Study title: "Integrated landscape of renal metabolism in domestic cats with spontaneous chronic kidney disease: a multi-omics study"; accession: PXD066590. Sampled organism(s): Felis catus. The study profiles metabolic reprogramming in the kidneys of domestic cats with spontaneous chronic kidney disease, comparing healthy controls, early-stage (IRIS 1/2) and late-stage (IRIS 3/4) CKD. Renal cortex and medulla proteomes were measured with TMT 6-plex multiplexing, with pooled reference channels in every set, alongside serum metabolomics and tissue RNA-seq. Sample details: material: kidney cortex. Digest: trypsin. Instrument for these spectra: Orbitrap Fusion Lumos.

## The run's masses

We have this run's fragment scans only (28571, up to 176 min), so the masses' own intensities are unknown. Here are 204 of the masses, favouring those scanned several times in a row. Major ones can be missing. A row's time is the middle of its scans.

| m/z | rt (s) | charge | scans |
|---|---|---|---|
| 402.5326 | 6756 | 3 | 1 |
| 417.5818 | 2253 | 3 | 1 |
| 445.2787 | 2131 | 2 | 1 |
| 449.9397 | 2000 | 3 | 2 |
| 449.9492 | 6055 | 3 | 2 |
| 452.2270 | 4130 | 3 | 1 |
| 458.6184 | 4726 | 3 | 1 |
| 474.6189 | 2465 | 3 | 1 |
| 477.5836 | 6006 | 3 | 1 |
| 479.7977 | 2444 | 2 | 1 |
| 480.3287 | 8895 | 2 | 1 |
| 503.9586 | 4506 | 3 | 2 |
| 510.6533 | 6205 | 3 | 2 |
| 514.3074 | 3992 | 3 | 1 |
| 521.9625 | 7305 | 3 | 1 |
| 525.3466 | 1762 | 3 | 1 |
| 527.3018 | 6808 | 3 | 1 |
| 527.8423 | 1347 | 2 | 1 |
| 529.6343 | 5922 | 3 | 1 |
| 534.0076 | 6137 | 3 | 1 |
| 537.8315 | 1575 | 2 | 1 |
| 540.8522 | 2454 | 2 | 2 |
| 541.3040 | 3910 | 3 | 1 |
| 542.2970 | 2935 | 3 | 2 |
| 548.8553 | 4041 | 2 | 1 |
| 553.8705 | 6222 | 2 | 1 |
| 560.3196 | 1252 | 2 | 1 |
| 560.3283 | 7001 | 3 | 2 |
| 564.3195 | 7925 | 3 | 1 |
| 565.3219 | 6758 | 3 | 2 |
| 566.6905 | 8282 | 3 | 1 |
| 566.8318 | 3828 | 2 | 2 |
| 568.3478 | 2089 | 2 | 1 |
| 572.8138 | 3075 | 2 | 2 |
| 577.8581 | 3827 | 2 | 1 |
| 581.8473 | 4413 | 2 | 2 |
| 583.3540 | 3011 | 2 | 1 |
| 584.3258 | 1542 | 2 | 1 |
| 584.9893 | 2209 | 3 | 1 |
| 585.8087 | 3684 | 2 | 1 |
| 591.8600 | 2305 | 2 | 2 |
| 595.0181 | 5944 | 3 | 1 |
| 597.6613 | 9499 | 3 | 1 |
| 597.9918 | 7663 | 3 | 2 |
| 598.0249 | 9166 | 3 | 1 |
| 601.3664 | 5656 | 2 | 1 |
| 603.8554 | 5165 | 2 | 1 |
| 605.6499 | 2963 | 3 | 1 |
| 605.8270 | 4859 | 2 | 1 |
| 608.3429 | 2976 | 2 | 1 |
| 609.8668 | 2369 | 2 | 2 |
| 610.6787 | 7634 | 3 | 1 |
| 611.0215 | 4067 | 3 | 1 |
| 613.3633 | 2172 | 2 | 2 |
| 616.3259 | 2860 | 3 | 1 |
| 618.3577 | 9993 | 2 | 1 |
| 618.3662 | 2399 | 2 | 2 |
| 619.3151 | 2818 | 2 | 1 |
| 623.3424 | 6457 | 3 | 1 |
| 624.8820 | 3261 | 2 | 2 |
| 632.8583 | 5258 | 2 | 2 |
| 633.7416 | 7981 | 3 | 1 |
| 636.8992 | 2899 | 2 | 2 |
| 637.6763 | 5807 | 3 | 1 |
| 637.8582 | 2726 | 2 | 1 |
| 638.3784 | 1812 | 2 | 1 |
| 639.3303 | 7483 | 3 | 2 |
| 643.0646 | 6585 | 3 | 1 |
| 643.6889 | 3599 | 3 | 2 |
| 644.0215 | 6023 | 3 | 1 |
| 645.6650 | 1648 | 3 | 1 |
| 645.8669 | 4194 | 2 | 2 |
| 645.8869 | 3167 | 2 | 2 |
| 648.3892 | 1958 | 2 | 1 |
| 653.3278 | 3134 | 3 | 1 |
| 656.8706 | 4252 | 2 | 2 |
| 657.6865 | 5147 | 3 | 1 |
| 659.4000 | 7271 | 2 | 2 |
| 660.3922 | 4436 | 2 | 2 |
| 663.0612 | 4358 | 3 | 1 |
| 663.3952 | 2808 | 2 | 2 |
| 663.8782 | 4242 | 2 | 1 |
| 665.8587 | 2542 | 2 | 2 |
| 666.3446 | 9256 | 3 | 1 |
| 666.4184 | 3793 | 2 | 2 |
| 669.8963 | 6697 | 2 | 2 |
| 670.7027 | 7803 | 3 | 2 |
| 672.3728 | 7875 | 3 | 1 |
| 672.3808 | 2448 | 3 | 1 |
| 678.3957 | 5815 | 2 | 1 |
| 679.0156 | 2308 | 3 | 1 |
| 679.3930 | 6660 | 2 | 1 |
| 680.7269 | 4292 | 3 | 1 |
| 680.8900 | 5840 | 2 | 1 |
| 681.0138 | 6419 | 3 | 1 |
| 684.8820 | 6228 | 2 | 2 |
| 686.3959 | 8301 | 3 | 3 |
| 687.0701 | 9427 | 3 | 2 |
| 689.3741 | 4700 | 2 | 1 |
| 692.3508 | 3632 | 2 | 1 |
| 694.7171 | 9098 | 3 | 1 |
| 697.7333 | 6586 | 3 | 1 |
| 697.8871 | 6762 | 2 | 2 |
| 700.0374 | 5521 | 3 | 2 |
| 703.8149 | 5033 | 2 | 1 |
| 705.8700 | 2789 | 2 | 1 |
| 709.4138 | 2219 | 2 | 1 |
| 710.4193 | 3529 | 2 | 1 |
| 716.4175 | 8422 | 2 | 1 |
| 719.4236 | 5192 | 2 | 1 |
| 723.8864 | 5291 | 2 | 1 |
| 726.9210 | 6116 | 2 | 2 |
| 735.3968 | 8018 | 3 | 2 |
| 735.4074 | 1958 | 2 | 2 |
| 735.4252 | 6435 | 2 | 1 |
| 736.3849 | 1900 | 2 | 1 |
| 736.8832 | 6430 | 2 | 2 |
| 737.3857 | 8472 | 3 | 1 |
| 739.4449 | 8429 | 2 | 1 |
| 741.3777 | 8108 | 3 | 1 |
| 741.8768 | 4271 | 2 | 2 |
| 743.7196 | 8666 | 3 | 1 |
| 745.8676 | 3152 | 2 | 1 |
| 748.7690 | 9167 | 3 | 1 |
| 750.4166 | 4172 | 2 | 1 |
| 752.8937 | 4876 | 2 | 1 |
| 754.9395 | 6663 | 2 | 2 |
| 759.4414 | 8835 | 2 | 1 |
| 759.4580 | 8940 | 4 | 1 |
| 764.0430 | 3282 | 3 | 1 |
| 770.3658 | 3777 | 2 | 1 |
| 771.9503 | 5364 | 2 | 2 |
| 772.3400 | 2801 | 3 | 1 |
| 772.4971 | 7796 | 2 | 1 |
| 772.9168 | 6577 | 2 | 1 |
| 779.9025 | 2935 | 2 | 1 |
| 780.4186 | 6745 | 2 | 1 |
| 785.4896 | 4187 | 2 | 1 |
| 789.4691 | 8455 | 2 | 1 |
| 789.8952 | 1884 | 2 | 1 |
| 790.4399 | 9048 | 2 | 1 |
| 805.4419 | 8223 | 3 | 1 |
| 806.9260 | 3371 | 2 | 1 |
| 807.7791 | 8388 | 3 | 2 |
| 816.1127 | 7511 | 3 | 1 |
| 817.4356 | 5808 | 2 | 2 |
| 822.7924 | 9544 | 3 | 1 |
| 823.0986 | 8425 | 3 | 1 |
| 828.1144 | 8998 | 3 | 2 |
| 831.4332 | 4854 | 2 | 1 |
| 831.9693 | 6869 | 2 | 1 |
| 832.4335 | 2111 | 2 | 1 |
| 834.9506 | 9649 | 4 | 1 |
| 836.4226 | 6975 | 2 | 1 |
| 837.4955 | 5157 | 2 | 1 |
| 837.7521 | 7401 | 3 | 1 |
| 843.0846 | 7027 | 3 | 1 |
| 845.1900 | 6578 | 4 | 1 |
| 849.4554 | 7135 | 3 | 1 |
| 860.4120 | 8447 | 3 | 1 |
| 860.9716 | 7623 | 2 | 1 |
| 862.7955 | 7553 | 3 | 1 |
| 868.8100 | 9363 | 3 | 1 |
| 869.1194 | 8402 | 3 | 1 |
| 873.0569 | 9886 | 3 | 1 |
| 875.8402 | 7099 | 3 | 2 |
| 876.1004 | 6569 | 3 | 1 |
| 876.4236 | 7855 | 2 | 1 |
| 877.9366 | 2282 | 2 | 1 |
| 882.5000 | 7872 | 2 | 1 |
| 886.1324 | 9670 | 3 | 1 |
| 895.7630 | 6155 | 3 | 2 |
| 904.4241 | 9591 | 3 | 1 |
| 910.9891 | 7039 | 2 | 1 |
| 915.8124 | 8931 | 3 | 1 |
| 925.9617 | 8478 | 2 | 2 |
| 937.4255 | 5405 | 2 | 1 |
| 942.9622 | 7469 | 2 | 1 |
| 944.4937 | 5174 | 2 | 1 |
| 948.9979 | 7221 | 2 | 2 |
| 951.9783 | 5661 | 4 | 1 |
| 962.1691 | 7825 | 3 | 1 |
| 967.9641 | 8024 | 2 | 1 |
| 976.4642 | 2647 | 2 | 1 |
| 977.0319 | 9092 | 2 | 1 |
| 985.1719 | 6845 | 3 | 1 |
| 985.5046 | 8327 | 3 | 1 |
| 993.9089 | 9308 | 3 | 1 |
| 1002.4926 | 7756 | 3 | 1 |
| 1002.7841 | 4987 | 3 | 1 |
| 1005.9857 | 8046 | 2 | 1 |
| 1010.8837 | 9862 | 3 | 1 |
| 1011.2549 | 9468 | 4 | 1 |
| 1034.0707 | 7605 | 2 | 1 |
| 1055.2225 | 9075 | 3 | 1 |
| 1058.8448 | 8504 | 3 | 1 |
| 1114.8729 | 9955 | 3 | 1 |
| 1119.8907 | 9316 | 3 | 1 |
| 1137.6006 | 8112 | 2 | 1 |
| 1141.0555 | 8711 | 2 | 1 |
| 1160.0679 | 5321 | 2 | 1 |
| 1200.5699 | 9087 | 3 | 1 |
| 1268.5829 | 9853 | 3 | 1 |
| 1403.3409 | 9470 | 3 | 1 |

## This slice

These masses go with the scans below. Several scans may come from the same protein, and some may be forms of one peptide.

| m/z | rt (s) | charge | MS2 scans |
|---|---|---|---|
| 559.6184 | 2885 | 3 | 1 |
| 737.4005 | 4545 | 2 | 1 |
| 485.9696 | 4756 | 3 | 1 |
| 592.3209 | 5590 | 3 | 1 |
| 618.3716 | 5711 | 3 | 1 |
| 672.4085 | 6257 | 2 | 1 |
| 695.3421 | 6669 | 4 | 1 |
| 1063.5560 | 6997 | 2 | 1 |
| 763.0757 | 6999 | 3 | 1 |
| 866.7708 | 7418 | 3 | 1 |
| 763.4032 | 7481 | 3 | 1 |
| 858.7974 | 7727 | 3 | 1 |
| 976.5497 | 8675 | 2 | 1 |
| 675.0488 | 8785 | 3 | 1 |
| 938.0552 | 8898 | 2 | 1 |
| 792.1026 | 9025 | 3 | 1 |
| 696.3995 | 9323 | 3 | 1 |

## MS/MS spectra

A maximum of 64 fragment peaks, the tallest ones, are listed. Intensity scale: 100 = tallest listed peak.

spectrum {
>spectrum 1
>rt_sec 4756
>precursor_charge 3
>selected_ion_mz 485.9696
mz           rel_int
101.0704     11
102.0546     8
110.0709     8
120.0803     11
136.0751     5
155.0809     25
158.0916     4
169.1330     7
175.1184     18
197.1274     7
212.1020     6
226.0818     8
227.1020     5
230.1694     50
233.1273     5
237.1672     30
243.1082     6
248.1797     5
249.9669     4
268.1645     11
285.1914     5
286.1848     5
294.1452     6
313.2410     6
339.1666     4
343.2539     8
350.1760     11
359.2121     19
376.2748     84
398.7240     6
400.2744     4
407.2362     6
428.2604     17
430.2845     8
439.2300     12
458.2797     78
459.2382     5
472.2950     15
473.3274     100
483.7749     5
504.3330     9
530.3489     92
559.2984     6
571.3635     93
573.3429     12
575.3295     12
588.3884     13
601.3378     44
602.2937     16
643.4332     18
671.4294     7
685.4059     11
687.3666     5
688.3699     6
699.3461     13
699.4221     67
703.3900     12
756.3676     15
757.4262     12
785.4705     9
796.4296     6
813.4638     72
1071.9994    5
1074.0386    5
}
Proposed peptide: (+229.16)-EVLQNLGPK(+229.16)
Probability correct: 0.99
From: Amidohydrolase-related domain-containing protein (DPYSL3, A0ABI7Z0G8)
Annotated peaks: [(473.3274, "y2"), (571.3635, "b3"), (530.3489, "y3"), (376.2748, "y1"), (458.2797, "b2"), (813.4638, "b5"), (699.4221, "b4"), (230.1694, "tag ion"), (237.1672, "y2^2"), (155.0809, "GP internal"), (359.2121, "b1"), (643.4332, "y4"), (101.0704, "imm Q"), (268.1645, "LGP internal"), (785.4705, "a5"), (102.0546, "imm E"), (430.2845, "a2"), (671.4294, "a4"), (243.1082, "QN internal")]

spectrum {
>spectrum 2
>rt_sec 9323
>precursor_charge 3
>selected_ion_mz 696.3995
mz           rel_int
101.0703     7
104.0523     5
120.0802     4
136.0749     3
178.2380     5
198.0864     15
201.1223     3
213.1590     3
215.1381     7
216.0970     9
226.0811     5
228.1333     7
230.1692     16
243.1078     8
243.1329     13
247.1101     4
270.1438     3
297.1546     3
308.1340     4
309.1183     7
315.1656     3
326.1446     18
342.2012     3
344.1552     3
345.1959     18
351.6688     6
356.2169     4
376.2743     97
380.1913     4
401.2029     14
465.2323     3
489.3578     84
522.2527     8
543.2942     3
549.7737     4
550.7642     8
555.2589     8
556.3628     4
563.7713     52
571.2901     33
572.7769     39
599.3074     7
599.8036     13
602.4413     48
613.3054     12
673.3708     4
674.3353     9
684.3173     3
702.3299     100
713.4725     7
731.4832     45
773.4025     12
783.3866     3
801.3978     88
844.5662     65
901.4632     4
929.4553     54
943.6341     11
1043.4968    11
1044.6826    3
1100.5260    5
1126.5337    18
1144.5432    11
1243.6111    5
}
Proposed peptide: (+229.16)-DPEMVQNTVLELIK(+229.16)
Probability correct: 0.99
From: 2,4-dienoyl-CoA reductase 1 (NADK, A0ABI7YMC4)
Annotated peaks: [(702.3299, "b4"), (376.2743, "y1"), (801.3978, "b5"), (489.3578, "y2"), (844.5662, "y5"), (929.4553, "b6"), (602.4413, "y3"), (731.4832, "y4"), (571.2901, "b3"), (345.1959, "b1"), (326.1446, "QNT-H2O internal"), (1126.5337, "b8-H2O"), (230.1692, "tag ion"), (198.0864, "NT-H2O internal"), (243.1329, "LE internal"), (773.4025, "a5"), (1043.4968, "b7"), (943.6341, "y6"), (1144.5432, "b8"), (674.3353, "a4"), (216.0970, "NT internal"), (243.1078, "QN internal"), (215.1381, "LE-CO internal"), (228.1333, "VQ internal"), (101.0703, "imm Q"), (713.4725, "y4-H2O"), (1243.6111, "b9"), (104.0523, "imm M"), (901.4632, "a6"), (356.2169, "LEL internal"), (783.3866, "b5-H2O"), (1044.6826, "y7"), (684.3173, "b4-H2O"), (213.1590, "VL internal"), (297.1546, "NTV-H2O internal"), (201.1223, "TV internal"), (344.1552, "QNT internal"), (342.2012, "VLE internal"), (315.1656, "NTV internal"), (543.2942, "a3")]

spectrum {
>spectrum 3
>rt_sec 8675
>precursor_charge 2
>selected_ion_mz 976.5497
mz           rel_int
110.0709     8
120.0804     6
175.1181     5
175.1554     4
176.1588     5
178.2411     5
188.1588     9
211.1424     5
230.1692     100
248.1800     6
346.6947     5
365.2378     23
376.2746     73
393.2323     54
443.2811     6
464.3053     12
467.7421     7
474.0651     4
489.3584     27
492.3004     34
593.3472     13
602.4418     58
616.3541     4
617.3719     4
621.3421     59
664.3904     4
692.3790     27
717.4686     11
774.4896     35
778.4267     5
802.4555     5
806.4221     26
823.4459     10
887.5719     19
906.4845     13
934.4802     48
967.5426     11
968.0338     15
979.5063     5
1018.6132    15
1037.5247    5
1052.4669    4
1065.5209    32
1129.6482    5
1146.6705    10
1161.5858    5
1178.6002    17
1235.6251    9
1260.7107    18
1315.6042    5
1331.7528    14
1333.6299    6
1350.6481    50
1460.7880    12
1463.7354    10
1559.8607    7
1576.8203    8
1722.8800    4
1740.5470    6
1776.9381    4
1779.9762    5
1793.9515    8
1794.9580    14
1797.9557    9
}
Proposed peptide: (+229.16)-YVEANQMLGDLIK(+229.16)
Probability correct: 0.99
From: pyruvate carboxylase (PC, A0ABI8ASF2)
Annotated peaks: [(230.1692, "tag ion"), (376.2746, "y1"), (621.3421, "b3"), (602.4418, "y3"), (393.2323, "b1"), (1350.6481, "b10"), (934.4802, "b6"), (774.4896, "y5"), (492.3004, "b2"), (1065.5209, "b7"), (489.3584, "y2"), (692.3790, "b4"), (806.4221, "b5"), (365.2378, "a1"), (887.5719, "y6"), (1260.7107, "y9"), (1178.6002, "b8"), (968.0338, "precursor-NH3^2"), (1018.6132, "y7"), (1331.7528, "y10"), (593.3472, "a3"), (906.4845, "a6"), (1460.7880, "y11"), (464.3053, "a2"), (967.5426, "precursor-H2O^2"), (717.4686, "y4"), (1146.6705, "y8"), (1463.7354, "b11"), (1235.6251, "b9"), (1576.8203, "b12"), (1559.8607, "y12"), (1333.6299, "b10-NH3"), (778.4267, "a5"), (1037.5247, "a7"), (1161.5858, "b8-NH3"), (1129.6482, "y8-NH3")]

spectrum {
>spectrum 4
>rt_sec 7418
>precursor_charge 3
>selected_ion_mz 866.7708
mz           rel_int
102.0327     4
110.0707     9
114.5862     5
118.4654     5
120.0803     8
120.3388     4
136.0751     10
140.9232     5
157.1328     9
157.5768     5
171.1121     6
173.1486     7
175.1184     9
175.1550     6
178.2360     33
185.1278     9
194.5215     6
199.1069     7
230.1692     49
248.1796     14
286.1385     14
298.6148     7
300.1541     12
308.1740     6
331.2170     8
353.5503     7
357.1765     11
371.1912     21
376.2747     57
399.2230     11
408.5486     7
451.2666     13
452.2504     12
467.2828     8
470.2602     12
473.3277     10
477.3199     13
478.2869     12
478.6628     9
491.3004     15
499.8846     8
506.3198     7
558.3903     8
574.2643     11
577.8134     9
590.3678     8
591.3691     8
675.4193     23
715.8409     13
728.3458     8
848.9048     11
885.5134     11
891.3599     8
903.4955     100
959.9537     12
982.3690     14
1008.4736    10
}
Proposed peptide: AIVDALPPPC(+57.02)ESAC(+57.02)TIPTDVDK(+229.16)
Probability correct: 0.90
From: inorganic diphosphatase (PPA1, A0ABI7YW96)
Annotated peaks: [(903.4955, "y6"), (376.2747, "y1"), (230.1692, "tag ion"), (491.3004, "y2"), (286.1385, "VDA internal"), (470.2602, "b5"), (959.9537, "y15^2"), (300.1541, "DAL internal"), (452.2504, "y6^2"), (399.2230, "b4"), (1008.4736, "y16^2"), (157.1328, "a2"), (185.1278, "b2"), (590.3678, "y3")]

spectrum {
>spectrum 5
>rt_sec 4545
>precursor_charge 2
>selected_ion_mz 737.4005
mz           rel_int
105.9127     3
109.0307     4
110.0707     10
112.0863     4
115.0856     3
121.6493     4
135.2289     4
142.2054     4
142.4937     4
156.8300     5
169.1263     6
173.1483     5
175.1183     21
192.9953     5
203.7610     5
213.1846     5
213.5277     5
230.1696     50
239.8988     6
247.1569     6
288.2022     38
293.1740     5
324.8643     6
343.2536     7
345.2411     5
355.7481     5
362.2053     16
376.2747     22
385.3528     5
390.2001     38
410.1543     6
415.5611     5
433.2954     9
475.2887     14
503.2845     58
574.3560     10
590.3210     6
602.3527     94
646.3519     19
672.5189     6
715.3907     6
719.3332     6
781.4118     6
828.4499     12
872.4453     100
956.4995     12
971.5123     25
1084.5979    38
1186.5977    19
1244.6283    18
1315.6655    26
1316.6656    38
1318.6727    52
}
Proposed peptide: (+229.16)-C(+57.02)LVPEGATELR
Probability correct: 0.99
From: Peptidase M1 leukotriene A4 hydrolase/aminopeptidase C-terminal domain-containing protein (RNPEP, A0ABI7YND1)
Annotated peaks: [(872.4453, "y8"), (602.3527, "b3"), (503.2845, "b2"), (230.1696, "tag ion"), (288.2022, "y2"), (1084.5979, "y10"), (390.2001, "b1"), (971.5123, "y9"), (175.1183, "y1"), (646.3519, "y6"), (1186.5977, "b9"), (362.2053, "a1"), (475.2887, "a2"), (828.4499, "b5"), (956.4995, "b7"), (574.3560, "a3"), (112.0863, "imm R-NH3")]

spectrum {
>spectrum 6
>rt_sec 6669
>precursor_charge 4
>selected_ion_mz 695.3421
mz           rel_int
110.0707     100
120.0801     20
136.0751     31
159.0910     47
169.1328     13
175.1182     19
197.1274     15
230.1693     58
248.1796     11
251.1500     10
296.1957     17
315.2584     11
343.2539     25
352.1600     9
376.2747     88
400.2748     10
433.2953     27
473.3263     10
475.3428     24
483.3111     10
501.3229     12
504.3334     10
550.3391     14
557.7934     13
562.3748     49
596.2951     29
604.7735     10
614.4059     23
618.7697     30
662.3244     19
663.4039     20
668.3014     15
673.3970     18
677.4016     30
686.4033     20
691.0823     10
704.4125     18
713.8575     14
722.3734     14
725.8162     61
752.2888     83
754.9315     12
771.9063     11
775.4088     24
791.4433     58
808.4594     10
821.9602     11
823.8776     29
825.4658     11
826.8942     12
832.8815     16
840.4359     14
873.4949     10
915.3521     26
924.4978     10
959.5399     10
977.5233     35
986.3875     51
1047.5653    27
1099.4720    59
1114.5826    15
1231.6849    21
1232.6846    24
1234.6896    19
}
Proposed peptide: (+229.16)-SC(+57.02)C(+57.02)DYALHVDITHWNDSVK(+229.16)
Probability correct: 0.99
From: Amidohydrolase-related domain-containing protein (DPYSL3, A0ABI7Z0G8)
Annotated peaks: [(110.0707, "imm H"), (376.2747, "y1"), (752.2888, "b4"), (725.8162, "b10^2"), (1099.4720, "b7"), (230.1693, "tag ion"), (791.4433, "y5"), (986.3875, "b6"), (562.3748, "y3"), (159.0910, "imm W"), (977.5233, "y6"), (136.0751, "imm Y"), (677.4016, "y4"), (618.7697, "b8^2"), (823.8776, "b12-H2O^2"), (915.3521, "b5"), (475.3428, "y2"), (832.8815, "b12^2"), (668.3014, "b9^2"), (1114.5826, "y7"), (713.8575, "y10-NH3^2"), (840.4359, "y12^2"), (722.3734, "y10^2"), (557.7934, "y7^2"), (771.9063, "y11^2"), (251.1500, "LH internal"), (691.0823, "precursor-NH3^4"), (352.1600, "HVD internal")]

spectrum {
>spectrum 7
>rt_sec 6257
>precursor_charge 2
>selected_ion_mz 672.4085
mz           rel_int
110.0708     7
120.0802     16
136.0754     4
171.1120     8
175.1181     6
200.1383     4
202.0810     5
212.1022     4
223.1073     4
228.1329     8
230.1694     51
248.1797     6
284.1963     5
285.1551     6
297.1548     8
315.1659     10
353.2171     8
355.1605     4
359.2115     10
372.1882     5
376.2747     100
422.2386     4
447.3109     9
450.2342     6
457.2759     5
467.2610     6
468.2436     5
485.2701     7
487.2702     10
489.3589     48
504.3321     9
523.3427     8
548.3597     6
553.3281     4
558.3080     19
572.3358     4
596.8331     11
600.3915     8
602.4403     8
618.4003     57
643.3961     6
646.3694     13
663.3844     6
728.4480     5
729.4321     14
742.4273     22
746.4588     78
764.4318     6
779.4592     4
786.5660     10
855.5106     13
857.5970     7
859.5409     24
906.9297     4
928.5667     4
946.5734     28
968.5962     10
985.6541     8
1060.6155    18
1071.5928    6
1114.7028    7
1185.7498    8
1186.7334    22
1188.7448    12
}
Proposed peptide: LGINSLQELK(+229.16)
Probability correct: 0.99
From: Tumor protein D52 (TPD52, A0ABI7W8N9)
Annotated peaks: [(376.2747, "y1"), (746.4588, "y4"), (618.4003, "y3"), (230.1694, "tag ion"), (489.3589, "y2"), (946.5734, "y6"), (859.5409, "y5"), (1060.6155, "y7"), (729.4321, "y4-NH3"), (315.1659, "INS internal"), (171.1120, "b2"), (600.3915, "y3-H2O"), (228.1329, "IN internal"), (297.1548, "INS-H2O internal"), (485.2701, "b5"), (285.1551, "GIN internal"), (467.2610, "b5-H2O"), (468.2436, "b5-NH3"), (728.4480, "y4-H2O"), (284.1963, "b3"), (202.0810, "NS internal"), (372.1882, "GINS internal"), (457.2759, "a5"), (200.1383, "IN-CO internal"), (928.5667, "y6-H2O")]

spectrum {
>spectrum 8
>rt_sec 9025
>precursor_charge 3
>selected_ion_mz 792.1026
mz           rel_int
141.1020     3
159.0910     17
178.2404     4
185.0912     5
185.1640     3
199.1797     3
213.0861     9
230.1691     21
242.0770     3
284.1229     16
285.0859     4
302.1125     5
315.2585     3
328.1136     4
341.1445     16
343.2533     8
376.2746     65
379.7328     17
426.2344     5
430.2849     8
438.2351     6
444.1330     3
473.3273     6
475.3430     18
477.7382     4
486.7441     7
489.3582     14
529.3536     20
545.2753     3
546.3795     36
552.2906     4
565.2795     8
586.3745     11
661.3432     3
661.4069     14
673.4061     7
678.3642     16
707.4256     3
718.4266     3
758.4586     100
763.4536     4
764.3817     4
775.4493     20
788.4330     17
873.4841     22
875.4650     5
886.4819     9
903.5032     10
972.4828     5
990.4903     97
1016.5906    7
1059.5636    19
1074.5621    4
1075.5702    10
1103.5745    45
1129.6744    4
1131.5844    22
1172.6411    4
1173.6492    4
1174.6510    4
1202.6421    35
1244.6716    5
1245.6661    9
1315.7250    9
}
Proposed peptide: (+229.16)-ISVGSDSDLVIWDPDAVK(+229.16)
Probability correct: 0.99
From: Amidohydrolase-related domain-containing protein (DPYSL3, A0ABI7Z0G8)
Annotated peaks: [(758.4586, "y5"), (990.4903, "b8"), (376.2746, "y1"), (1103.5745, "b9"), (546.3795, "y3"), (1202.6421, "b10"), (873.4841, "y6"), (230.1691, "tag ion"), (529.3536, "b3"), (1059.5636, "y7"), (475.3430, "y2"), (788.4330, "b6"), (159.0910, "imm W"), (379.7328, "y5^2"), (284.1229, "PDA internal"), (661.4069, "y4"), (586.3745, "b4"), (213.0861, "DP internal"), (1315.7250, "b11"), (343.2533, "b1"), (430.2849, "b2"), (673.4061, "b5"), (302.1125, "WD internal"), (875.4650, "b7"), (972.4828, "b8-H2O"), (185.0912, "DP-CO internal"), (1174.6510, "a10"), (1173.6492, "y8 isotope"), (328.1136, "DPD internal"), (1172.6411, "y8"), (315.2585, "a1")]

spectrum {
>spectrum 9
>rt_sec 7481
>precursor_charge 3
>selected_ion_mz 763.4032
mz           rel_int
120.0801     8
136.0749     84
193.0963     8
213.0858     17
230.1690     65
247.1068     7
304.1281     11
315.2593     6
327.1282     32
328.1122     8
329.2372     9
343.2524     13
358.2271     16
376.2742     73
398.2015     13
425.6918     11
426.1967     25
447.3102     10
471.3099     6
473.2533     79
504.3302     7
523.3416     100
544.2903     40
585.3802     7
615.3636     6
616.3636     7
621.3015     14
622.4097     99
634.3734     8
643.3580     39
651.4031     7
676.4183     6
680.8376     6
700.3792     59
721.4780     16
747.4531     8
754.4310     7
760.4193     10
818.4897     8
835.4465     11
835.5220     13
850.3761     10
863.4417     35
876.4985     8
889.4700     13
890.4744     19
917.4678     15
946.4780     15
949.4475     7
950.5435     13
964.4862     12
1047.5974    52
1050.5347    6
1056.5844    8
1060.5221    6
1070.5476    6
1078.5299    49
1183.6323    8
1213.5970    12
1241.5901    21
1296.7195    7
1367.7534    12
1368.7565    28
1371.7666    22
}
Proposed peptide: (+229.16)-GAN(+0.98)AVGYTNYPDNVVFK(+229.16)
Probability correct: 0.99
From: pyruvate carboxylase (PC, A0ABI8ASF2)
Annotated peaks: [(523.3416, "y2"), (622.4097, "y3"), (136.0749, "imm Y"), (473.2533, "b3"), (376.2742, "y1"), (230.1690, "tag ion"), (700.3792, "b6"), (1047.5974, "y7"), (1078.5299, "b9"), (544.2903, "b4"), (643.3580, "b5"), (863.4417, "b7"), (327.1282, "PDN internal"), (426.1967, "PDNV internal"), (1241.5901, "b10"), (213.0858, "PD internal"), (358.2271, "b2"), (721.4780, "y4"), (946.4780, "b8-H2O"), (835.5220, "y5"), (950.5435, "y6"), (964.4862, "b8"), (1213.5970, "a10"), (835.4465, "a7"), (120.0801, "imm F"), (818.4897, "y5-NH3"), (1060.5221, "b9-H2O"), (1050.5347, "a9"), (615.3636, "a5")]

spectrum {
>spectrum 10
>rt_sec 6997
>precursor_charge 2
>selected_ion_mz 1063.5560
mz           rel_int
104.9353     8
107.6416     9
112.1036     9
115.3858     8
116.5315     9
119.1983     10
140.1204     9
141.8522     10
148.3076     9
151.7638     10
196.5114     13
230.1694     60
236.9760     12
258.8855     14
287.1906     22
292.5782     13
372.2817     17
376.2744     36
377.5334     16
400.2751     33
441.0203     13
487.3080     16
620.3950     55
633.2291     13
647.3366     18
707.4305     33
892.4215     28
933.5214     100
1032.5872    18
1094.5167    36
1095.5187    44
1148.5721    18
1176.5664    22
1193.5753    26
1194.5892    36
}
Proposed peptide: (+229.16)-GISC(+57.02)MNTTVPESPFK(+229.16)
Probability correct: 0.99
From: inorganic diphosphatase (PPA1, A0ABI7YW96)
Annotated peaks: [(933.5214, "y6"), (230.1694, "tag ion"), (620.3950, "y3"), (1095.5187, "b8 isotope"), (376.2744, "y1"), (1094.5167, "b8"), (707.4305, "y4"), (400.2751, "b2"), (892.4215, "b6"), (1193.5753, "b9"), (287.1906, "b1"), (1176.5664, "b9-NH3"), (647.3366, "b4"), (1032.5872, "y7"), (372.2817, "a2"), (487.3080, "b3")]

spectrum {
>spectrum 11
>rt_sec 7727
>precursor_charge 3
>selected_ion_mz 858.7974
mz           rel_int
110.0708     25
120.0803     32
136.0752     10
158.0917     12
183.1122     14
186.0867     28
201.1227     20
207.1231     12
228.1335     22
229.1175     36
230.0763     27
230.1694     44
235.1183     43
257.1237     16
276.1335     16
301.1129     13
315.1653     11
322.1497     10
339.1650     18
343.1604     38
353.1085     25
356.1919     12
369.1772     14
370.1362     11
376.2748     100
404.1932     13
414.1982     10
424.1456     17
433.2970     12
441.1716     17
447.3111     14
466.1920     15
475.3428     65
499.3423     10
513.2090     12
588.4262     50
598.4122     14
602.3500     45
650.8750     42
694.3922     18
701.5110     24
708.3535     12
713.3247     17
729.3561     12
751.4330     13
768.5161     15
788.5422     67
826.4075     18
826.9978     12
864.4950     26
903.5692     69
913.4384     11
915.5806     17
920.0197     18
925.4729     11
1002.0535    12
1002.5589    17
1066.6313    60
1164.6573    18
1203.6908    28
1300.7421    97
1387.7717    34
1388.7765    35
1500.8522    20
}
Proposed peptide: LDNASAFQGAVISPHYDSLLVK(+229.16)
Probability correct: 0.99
From: pyruvate carboxylase (PC, A0ABI8ASF2)
Annotated peaks: [(376.2748, "y1"), (1300.7421, "y9"), (903.5692, "y6"), (788.5422, "y5"), (475.3428, "y2"), (1066.6313, "y7"), (588.4262, "y3"), (602.3500, "y8^2"), (230.1694, "tag ion"), (235.1183, "PH internal"), (650.8750, "y9^2"), (343.1604, "b3"), (229.1175, "b2"), (1388.7765, "y10 isotope"), (1387.7717, "y10"), (120.0803, "imm F"), (1203.6908, "y8"), (186.0867, "NA internal"), (230.0763, "DN internal"), (864.4950, "y14^2"), (110.0708, "imm H"), (701.5110, "y4"), (228.1335, "GAV internal"), (201.1227, "a2"), (1500.8522, "y11"), (920.0197, "y15-NH3^2"), (694.3922, "y10^2"), (1002.5589, "y16^2 isotope"), (713.3247, "PHYDSL internal"), (276.1335, "FQ internal"), (257.1237, "QGA internal"), (301.1129, "DNA internal"), (404.1932, "AFQG internal"), (158.0917, "NA-CO internal"), (207.1231, "PH-CO internal"), (356.1919, "QGAV internal"), (1002.0535, "y16^2"), (513.2090, "PHYD internal"), (315.1653, "a3"), (414.1982, "b4"), (322.1497, "SPH internal"), (136.0752, "imm Y")]

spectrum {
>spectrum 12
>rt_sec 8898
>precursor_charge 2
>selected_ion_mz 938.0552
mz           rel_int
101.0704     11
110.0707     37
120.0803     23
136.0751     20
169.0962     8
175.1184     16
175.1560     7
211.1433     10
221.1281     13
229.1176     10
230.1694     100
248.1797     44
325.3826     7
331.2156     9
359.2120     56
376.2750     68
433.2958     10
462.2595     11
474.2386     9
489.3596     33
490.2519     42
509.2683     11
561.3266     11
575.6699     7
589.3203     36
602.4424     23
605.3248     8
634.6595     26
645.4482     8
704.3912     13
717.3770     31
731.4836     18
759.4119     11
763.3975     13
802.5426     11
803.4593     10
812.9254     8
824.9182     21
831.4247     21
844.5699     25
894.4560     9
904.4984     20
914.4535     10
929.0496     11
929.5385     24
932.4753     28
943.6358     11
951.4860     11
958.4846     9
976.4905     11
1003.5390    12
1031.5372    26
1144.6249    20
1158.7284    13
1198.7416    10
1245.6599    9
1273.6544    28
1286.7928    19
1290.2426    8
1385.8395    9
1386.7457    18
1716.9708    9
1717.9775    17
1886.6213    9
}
Against scan 2, the neutral mass is about 212.08 Da lighter. Shared peaks include that scan's y1, y2, y3, y4, y5 and y6. Moved by the same mass: that scan's b3 to 359.2120 (b1 here), b4 to 490.2519 (b2 here), b5 to 589.3203 (b3 here), b6 to 717.3770 (b4 here), b7 to 831.4247 (b5 here).
Proposed peptide: (+229.16)-EMVQNTVLELIK(+229.16)
Probability correct: 0.99
From: 2,4-dienoyl-CoA reductase 1 (NADK, A0ABI7YMC4)
Annotated peaks: [(230.1694, "tag ion"), (376.2750, "y1"), (359.2120, "b1"), (490.2519, "b2"), (589.3203, "b3"), (489.3596, "y2"), (717.3770, "b4"), (932.4753, "b6"), (1273.6544, "b9"), (1031.5372, "b7"), (844.5699, "y5"), (929.5385, "precursor-NH3^2"), (602.4424, "y3"), (831.4247, "b5"), (1144.6249, "b8"), (1286.7928, "y9"), (731.4836, "y4"), (1386.7457, "b10"), (1158.7284, "y8"), (1003.5390, "a7"), (101.0704, "imm Q"), (462.2595, "a2"), (561.3266, "a3"), (929.0496, "precursor-H2O^2"), (943.6358, "y6"), (914.4535, "b6-H2O"), (331.2156, "a1"), (1245.6599, "a9")]

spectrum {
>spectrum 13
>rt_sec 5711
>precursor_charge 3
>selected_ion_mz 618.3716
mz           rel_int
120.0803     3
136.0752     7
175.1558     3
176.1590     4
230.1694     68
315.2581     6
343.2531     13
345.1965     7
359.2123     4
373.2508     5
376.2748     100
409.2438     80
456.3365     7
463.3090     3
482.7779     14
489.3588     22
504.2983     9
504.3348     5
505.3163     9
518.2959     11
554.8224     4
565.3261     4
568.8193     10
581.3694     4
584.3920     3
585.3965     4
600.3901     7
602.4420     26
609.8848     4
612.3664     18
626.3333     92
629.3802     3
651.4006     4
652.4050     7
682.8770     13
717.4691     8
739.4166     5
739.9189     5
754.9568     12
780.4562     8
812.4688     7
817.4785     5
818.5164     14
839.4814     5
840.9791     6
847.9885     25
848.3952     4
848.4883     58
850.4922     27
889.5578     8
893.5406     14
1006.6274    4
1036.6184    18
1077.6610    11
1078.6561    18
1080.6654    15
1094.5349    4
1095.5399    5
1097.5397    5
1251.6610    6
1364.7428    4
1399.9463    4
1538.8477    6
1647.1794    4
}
Proposed peptide: (+229.16)-DK(+229.16)DFATDIIK(+229.16)
Probability correct: 0.99
From: inorganic diphosphatase (PPA1, A0ABI7YW96)
Annotated peaks: [(376.2748, "y1"), (626.3333, "b7^2"), (409.2438, "b3^2"), (230.1694, "tag ion"), (602.4420, "y3"), (489.3588, "y2"), (612.3664, "precursor-H2O^3"), (1036.6184, "y7"), (818.5164, "y5"), (482.7779, "b4^2"), (682.8770, "b8^2"), (754.9568, "y9^2"), (518.2959, "b5^2"), (568.8193, "b6^2"), (889.5578, "y6"), (717.4691, "y4"), (345.1965, "b1"), (1251.6610, "b7"), (739.9189, "b9^2 isotope"), (817.4785, "b3"), (739.4166, "b9^2"), (1364.7428, "b8"), (120.0803, "imm F")]

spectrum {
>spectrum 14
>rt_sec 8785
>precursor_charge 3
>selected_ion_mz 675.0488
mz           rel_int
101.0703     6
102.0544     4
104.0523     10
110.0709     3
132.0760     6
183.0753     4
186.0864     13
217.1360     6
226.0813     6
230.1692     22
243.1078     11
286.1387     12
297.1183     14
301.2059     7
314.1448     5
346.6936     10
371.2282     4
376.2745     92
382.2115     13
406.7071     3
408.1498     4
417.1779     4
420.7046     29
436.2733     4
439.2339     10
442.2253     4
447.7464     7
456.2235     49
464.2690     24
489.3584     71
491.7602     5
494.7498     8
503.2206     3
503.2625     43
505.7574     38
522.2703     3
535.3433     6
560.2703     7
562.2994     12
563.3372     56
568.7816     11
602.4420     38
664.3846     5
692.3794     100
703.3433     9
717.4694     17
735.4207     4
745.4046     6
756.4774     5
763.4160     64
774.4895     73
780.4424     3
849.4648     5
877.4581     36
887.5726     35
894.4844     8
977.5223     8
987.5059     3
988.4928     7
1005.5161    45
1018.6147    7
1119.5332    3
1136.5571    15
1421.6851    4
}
Against scan 3, the neutral mass is about 71.04 Da heavier. Recurring here: scan 3's y1, y2, y3, y4, y5, y6 and y7. Moved by the same mass: scan 3's b1 to 464.2690 (b2 here), b2 to 563.3372 (b3 here), b3 to 692.3794 (b4 here), b4 to 763.4160 (b5 here), b5 to 877.4581 (b6 here).
Proposed peptide: (+229.16)-AYVEANQMLGDLIK(+229.16)
Probability correct: 0.99
From: pyruvate carboxylase (PC, A0ABI8ASF2)
Annotated peaks: [(692.3794, "b4"), (376.2745, "y1"), (774.4895, "y5"), (489.3584, "y2"), (763.4160, "b5"), (563.3372, "b3"), (1005.5161, "b7"), (602.4420, "y3"), (877.4581, "b6"), (887.5726, "y6"), (464.2690, "b2"), (230.1692, "tag ion"), (717.4694, "y4"), (1136.5571, "b8"), (186.0864, "AN internal"), (286.1387, "LGD internal"), (243.1078, "NQ internal"), (104.0523, "imm M"), (977.5223, "a7"), (1018.6147, "y7"), (301.2059, "b1"), (988.4928, "b7-NH3"), (535.3433, "a3"), (745.4046, "b5-H2O"), (101.0703, "imm Q"), (756.4774, "y5-H2O"), (664.3846, "a4"), (314.1448, "ANQ internal"), (849.4648, "a6"), (102.0544, "imm E"), (436.2733, "a2"), (1421.6851, "b11"), (735.4207, "a5"), (417.1779, "MLGD internal"), (1119.5332, "b8-NH3"), (987.5059, "b7-H2O")]

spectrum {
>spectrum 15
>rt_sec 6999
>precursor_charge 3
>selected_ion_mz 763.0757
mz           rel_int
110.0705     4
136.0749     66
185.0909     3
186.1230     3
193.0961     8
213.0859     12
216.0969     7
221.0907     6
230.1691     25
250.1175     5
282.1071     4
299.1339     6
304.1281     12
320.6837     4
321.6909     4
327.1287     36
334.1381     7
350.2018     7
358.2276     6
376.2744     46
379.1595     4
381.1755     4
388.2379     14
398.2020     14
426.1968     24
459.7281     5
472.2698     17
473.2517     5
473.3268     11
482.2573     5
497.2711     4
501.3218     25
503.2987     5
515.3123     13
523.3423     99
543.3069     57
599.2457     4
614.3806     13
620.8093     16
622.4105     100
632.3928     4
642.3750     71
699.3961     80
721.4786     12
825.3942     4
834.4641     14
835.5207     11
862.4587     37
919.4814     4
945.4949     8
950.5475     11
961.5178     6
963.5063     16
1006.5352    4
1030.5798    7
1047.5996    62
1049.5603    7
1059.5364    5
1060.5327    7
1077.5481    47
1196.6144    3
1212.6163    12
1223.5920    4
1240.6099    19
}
Relative to scan 9, this peptide measures about 0.98 Da lighter. Shared peaks include scan 9's b2, y1, y2, y3, y4, y5, y6 and y7. Moved by the same mass: scan 9's b3 to 472.2698, b4 to 543.3069, b5 to 642.3750, b6 to 699.3961, b7 to 862.4587.
Proposed peptide: (+229.16)-GANAVGYTNYPDNVVFK(+229.16)
Probability correct: 0.99
From: pyruvate carboxylase (PC, A0ABI8ASF2)
Annotated peaks: [(622.4105, "y3"), (523.3423, "y2"), (699.3961, "b6"), (642.3750, "b5"), (136.0749, "imm Y"), (1047.5996, "y7"), (543.3069, "b4"), (1077.5481, "b9"), (376.2744, "y1"), (862.4587, "b7"), (327.1287, "PDN internal"), (230.1691, "tag ion"), (426.1968, "PDNV internal"), (1240.6099, "b10"), (472.2698, "b3"), (963.5063, "b8"), (834.4641, "a7"), (614.3806, "a5"), (515.3123, "a4"), (721.4786, "y4"), (1212.6163, "a10"), (213.0859, "PD internal"), (835.5207, "y5"), (950.5475, "y6"), (193.0961, "GY-CO internal"), (945.4949, "b8-H2O"), (216.0969, "TN internal"), (1049.5603, "a9"), (1030.5798, "y7-NH3"), (221.0907, "GY internal"), (358.2276, "b2"), (1059.5364, "b9-H2O"), (1223.5920, "b10-NH3"), (379.1595, "YTN internal"), (185.0909, "PD-CO internal")]

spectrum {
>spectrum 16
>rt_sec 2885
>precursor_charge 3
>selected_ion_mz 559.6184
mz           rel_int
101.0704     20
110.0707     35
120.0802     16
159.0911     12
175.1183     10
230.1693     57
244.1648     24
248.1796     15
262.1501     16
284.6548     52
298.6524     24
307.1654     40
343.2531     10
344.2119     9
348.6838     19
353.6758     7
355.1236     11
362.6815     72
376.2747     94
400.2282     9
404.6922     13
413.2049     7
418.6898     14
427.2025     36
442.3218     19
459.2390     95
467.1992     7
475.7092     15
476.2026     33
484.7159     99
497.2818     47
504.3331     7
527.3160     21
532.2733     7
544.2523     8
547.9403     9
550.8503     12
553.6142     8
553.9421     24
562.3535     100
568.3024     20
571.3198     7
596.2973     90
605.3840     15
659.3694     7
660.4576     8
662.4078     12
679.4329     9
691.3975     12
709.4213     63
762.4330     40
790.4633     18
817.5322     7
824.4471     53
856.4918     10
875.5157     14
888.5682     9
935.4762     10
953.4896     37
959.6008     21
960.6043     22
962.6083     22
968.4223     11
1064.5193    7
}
Proposed peptide: (+229.16)-NDHQEDFWK(+229.16)
Probability correct: 0.99
From: Peptidase M1 leukotriene A4 hydrolase/aminopeptidase C-terminal domain-containing protein (RNPEP, A0ABI7YND1)
Annotated peaks: [(562.3535, "y2"), (484.7159, "b6^2"), (459.2390, "b2"), (376.2747, "y1"), (596.2973, "b3"), (362.6815, "b4^2"), (709.4213, "y3"), (230.1693, "tag ion"), (824.4471, "y4"), (953.4896, "y5"), (427.2025, "b5^2"), (110.0707, "imm H"), (476.2026, "b6-NH3^2"), (553.9421, "precursor-NH3^3"), (298.6524, "b3^2"), (568.3024, "a3"), (101.0704, "imm Q"), (120.0802, "imm F"), (475.7092, "b6-H2O^2"), (418.6898, "b5-NH3^2"), (159.0911, "imm W"), (968.4223, "b6"), (935.4762, "y5-H2O"), (344.2119, "b1"), (553.6142, "precursor-H2O^3"), (1064.5193, "y6-NH3"), (353.6758, "b4-H2O^2"), (532.2733, "y6-H2O^2")]

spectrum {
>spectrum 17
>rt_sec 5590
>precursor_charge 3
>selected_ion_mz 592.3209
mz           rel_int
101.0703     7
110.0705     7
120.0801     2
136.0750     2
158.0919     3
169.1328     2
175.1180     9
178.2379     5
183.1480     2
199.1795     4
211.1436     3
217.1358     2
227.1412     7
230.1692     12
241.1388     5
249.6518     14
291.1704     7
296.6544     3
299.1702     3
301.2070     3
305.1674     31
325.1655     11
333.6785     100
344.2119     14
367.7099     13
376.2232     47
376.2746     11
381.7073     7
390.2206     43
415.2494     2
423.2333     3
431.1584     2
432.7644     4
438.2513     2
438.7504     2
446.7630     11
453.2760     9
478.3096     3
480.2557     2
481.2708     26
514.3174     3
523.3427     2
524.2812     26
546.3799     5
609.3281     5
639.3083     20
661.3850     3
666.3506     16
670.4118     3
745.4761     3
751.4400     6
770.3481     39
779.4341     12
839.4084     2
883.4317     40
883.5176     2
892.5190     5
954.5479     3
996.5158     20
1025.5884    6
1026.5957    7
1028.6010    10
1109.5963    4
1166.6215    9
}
Proposed peptide: (+229.16)-NHQGLLLMDTTFR
Probability correct: 0.99
From: pyruvate carboxylase (PC, A0ABI8ASF2)
Annotated peaks: [(333.6785, "b4^2"), (390.2206, "b5^2"), (883.4317, "y7"), (770.3481, "y6"), (305.1674, "b3^2"), (524.2812, "y4"), (481.2708, "b2"), (996.5158, "y8"), (639.3083, "y5"), (666.3506, "b4"), (344.2119, "b1"), (230.1692, "tag ion"), (779.4341, "b5"), (325.1655, "b4-NH3^2"), (446.7630, "b6^2"), (1166.6215, "y10"), (453.2760, "a2"), (175.1180, "y1"), (110.0705, "imm H"), (381.7073, "b5-NH3^2"), (101.0703, "imm Q"), (751.4400, "a5"), (241.1388, "b2^2"), (892.5190, "b6"), (609.3281, "b3"), (1109.5963, "y9"), (296.6544, "b3-NH3^2"), (299.1702, "QGL internal"), (423.2333, "y3"), (158.0919, "y1-NH3"), (438.7504, "b6-NH3^2 isotope"), (120.0801, "imm F"), (438.2513, "b6-NH3^2")]

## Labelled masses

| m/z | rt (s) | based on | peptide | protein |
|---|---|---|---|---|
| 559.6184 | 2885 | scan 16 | (+229.16)-NDHQEDFWK(+229.16) | RNPEP |
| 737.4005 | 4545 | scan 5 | (+229.16)-C(+57.02)LVPEGATELR | RNPEP |
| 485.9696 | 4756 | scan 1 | (+229.16)-EVLQNLGPK(+229.16) | DPYSL3 |
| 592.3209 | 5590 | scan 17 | (+229.16)-NHQGLLLMDTTFR | pyruvate carboxylase (A0ABI8ASF2) |
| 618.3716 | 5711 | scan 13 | (+229.16)-DK(+229.16)DFATDIIK(+229.16) | PPA1 |
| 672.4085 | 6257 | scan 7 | LGINSLQELK(+229.16) | TPD52 |
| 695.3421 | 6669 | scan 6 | (+229.16)-SC(+57.02)C(+57.02)DYALHVDITHWNDSVK(+229.16) | DPYSL3 |
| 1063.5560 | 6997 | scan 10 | (+229.16)-GISC(+57.02)MNTTVPESPFK(+229.16) | PPA1 |
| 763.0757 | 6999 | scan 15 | (+229.16)-GANAVGYTNYPDNVVFK(+229.16) | pyruvate carboxylase (A0ABI8ASF2) |
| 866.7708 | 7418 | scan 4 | AIVDALPPPC(+57.02)ESAC(+57.02)TIPTDVDK(+229.16) | PPA1 |
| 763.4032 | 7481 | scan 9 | (+229.16)-GAN(+0.98)AVGYTNYPDNVVFK(+229.16) | pyruvate carboxylase (A0ABI8ASF2) |
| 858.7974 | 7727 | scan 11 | LDNASAFQGAVISPHYDSLLVK(+229.16) | pyruvate carboxylase (A0ABI8ASF2) |
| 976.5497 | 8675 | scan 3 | (+229.16)-YVEANQMLGDLIK(+229.16) | pyruvate carboxylase (A0ABI8ASF2) |
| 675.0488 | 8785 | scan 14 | (+229.16)-AYVEANQMLGDLIK(+229.16) | pyruvate carboxylase (A0ABI8ASF2) |
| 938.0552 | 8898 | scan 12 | (+229.16)-EMVQNTVLELIK(+229.16) | NADK |
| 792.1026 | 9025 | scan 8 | (+229.16)-ISVGSDSDLVIWDPDAVK(+229.16) | DPYSL3 |
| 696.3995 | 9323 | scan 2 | (+229.16)-DPEMVQNTVLELIK(+229.16) | NADK |

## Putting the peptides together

- Scans 1, 6 and 8: 3 peptides of Amidohydrolase-related domain-containing protein (DPYSL3, A0ABI7Z0G8). These scans cover residues 120-128, 248-266 and 518-535 of its 687 residues.
- Scans 2 and 12: 2 peptides of 2,4-dienoyl-CoA reductase 1 (NADK, A0ABI7YMC4). These scans cover residues 317-330 of its 532 residues.
- Scans 3, 9, 11, 14, 15 and 17: 5 peptides of pyruvate carboxylase (PC, A0ABI8ASF2). These scans cover residues 472-493, 624-636, 710-726 and 958-971 of its 1243 residues.
- Scans 4, 10 and 13: 3 peptides of inorganic diphosphatase (PPA1, A0ABI7YW96). These scans cover residues 212-221, 239-253 and 261-282 of its 289 residues.
- Scans 5 and 16: 2 peptides of Peptidase M1 leukotriene A4 hydrolase/aminopeptidase C-terminal domain-containing protein (RNPEP, A0ABI7YND1). These scans cover residues 69-79 and 582-590 of its 650 residues.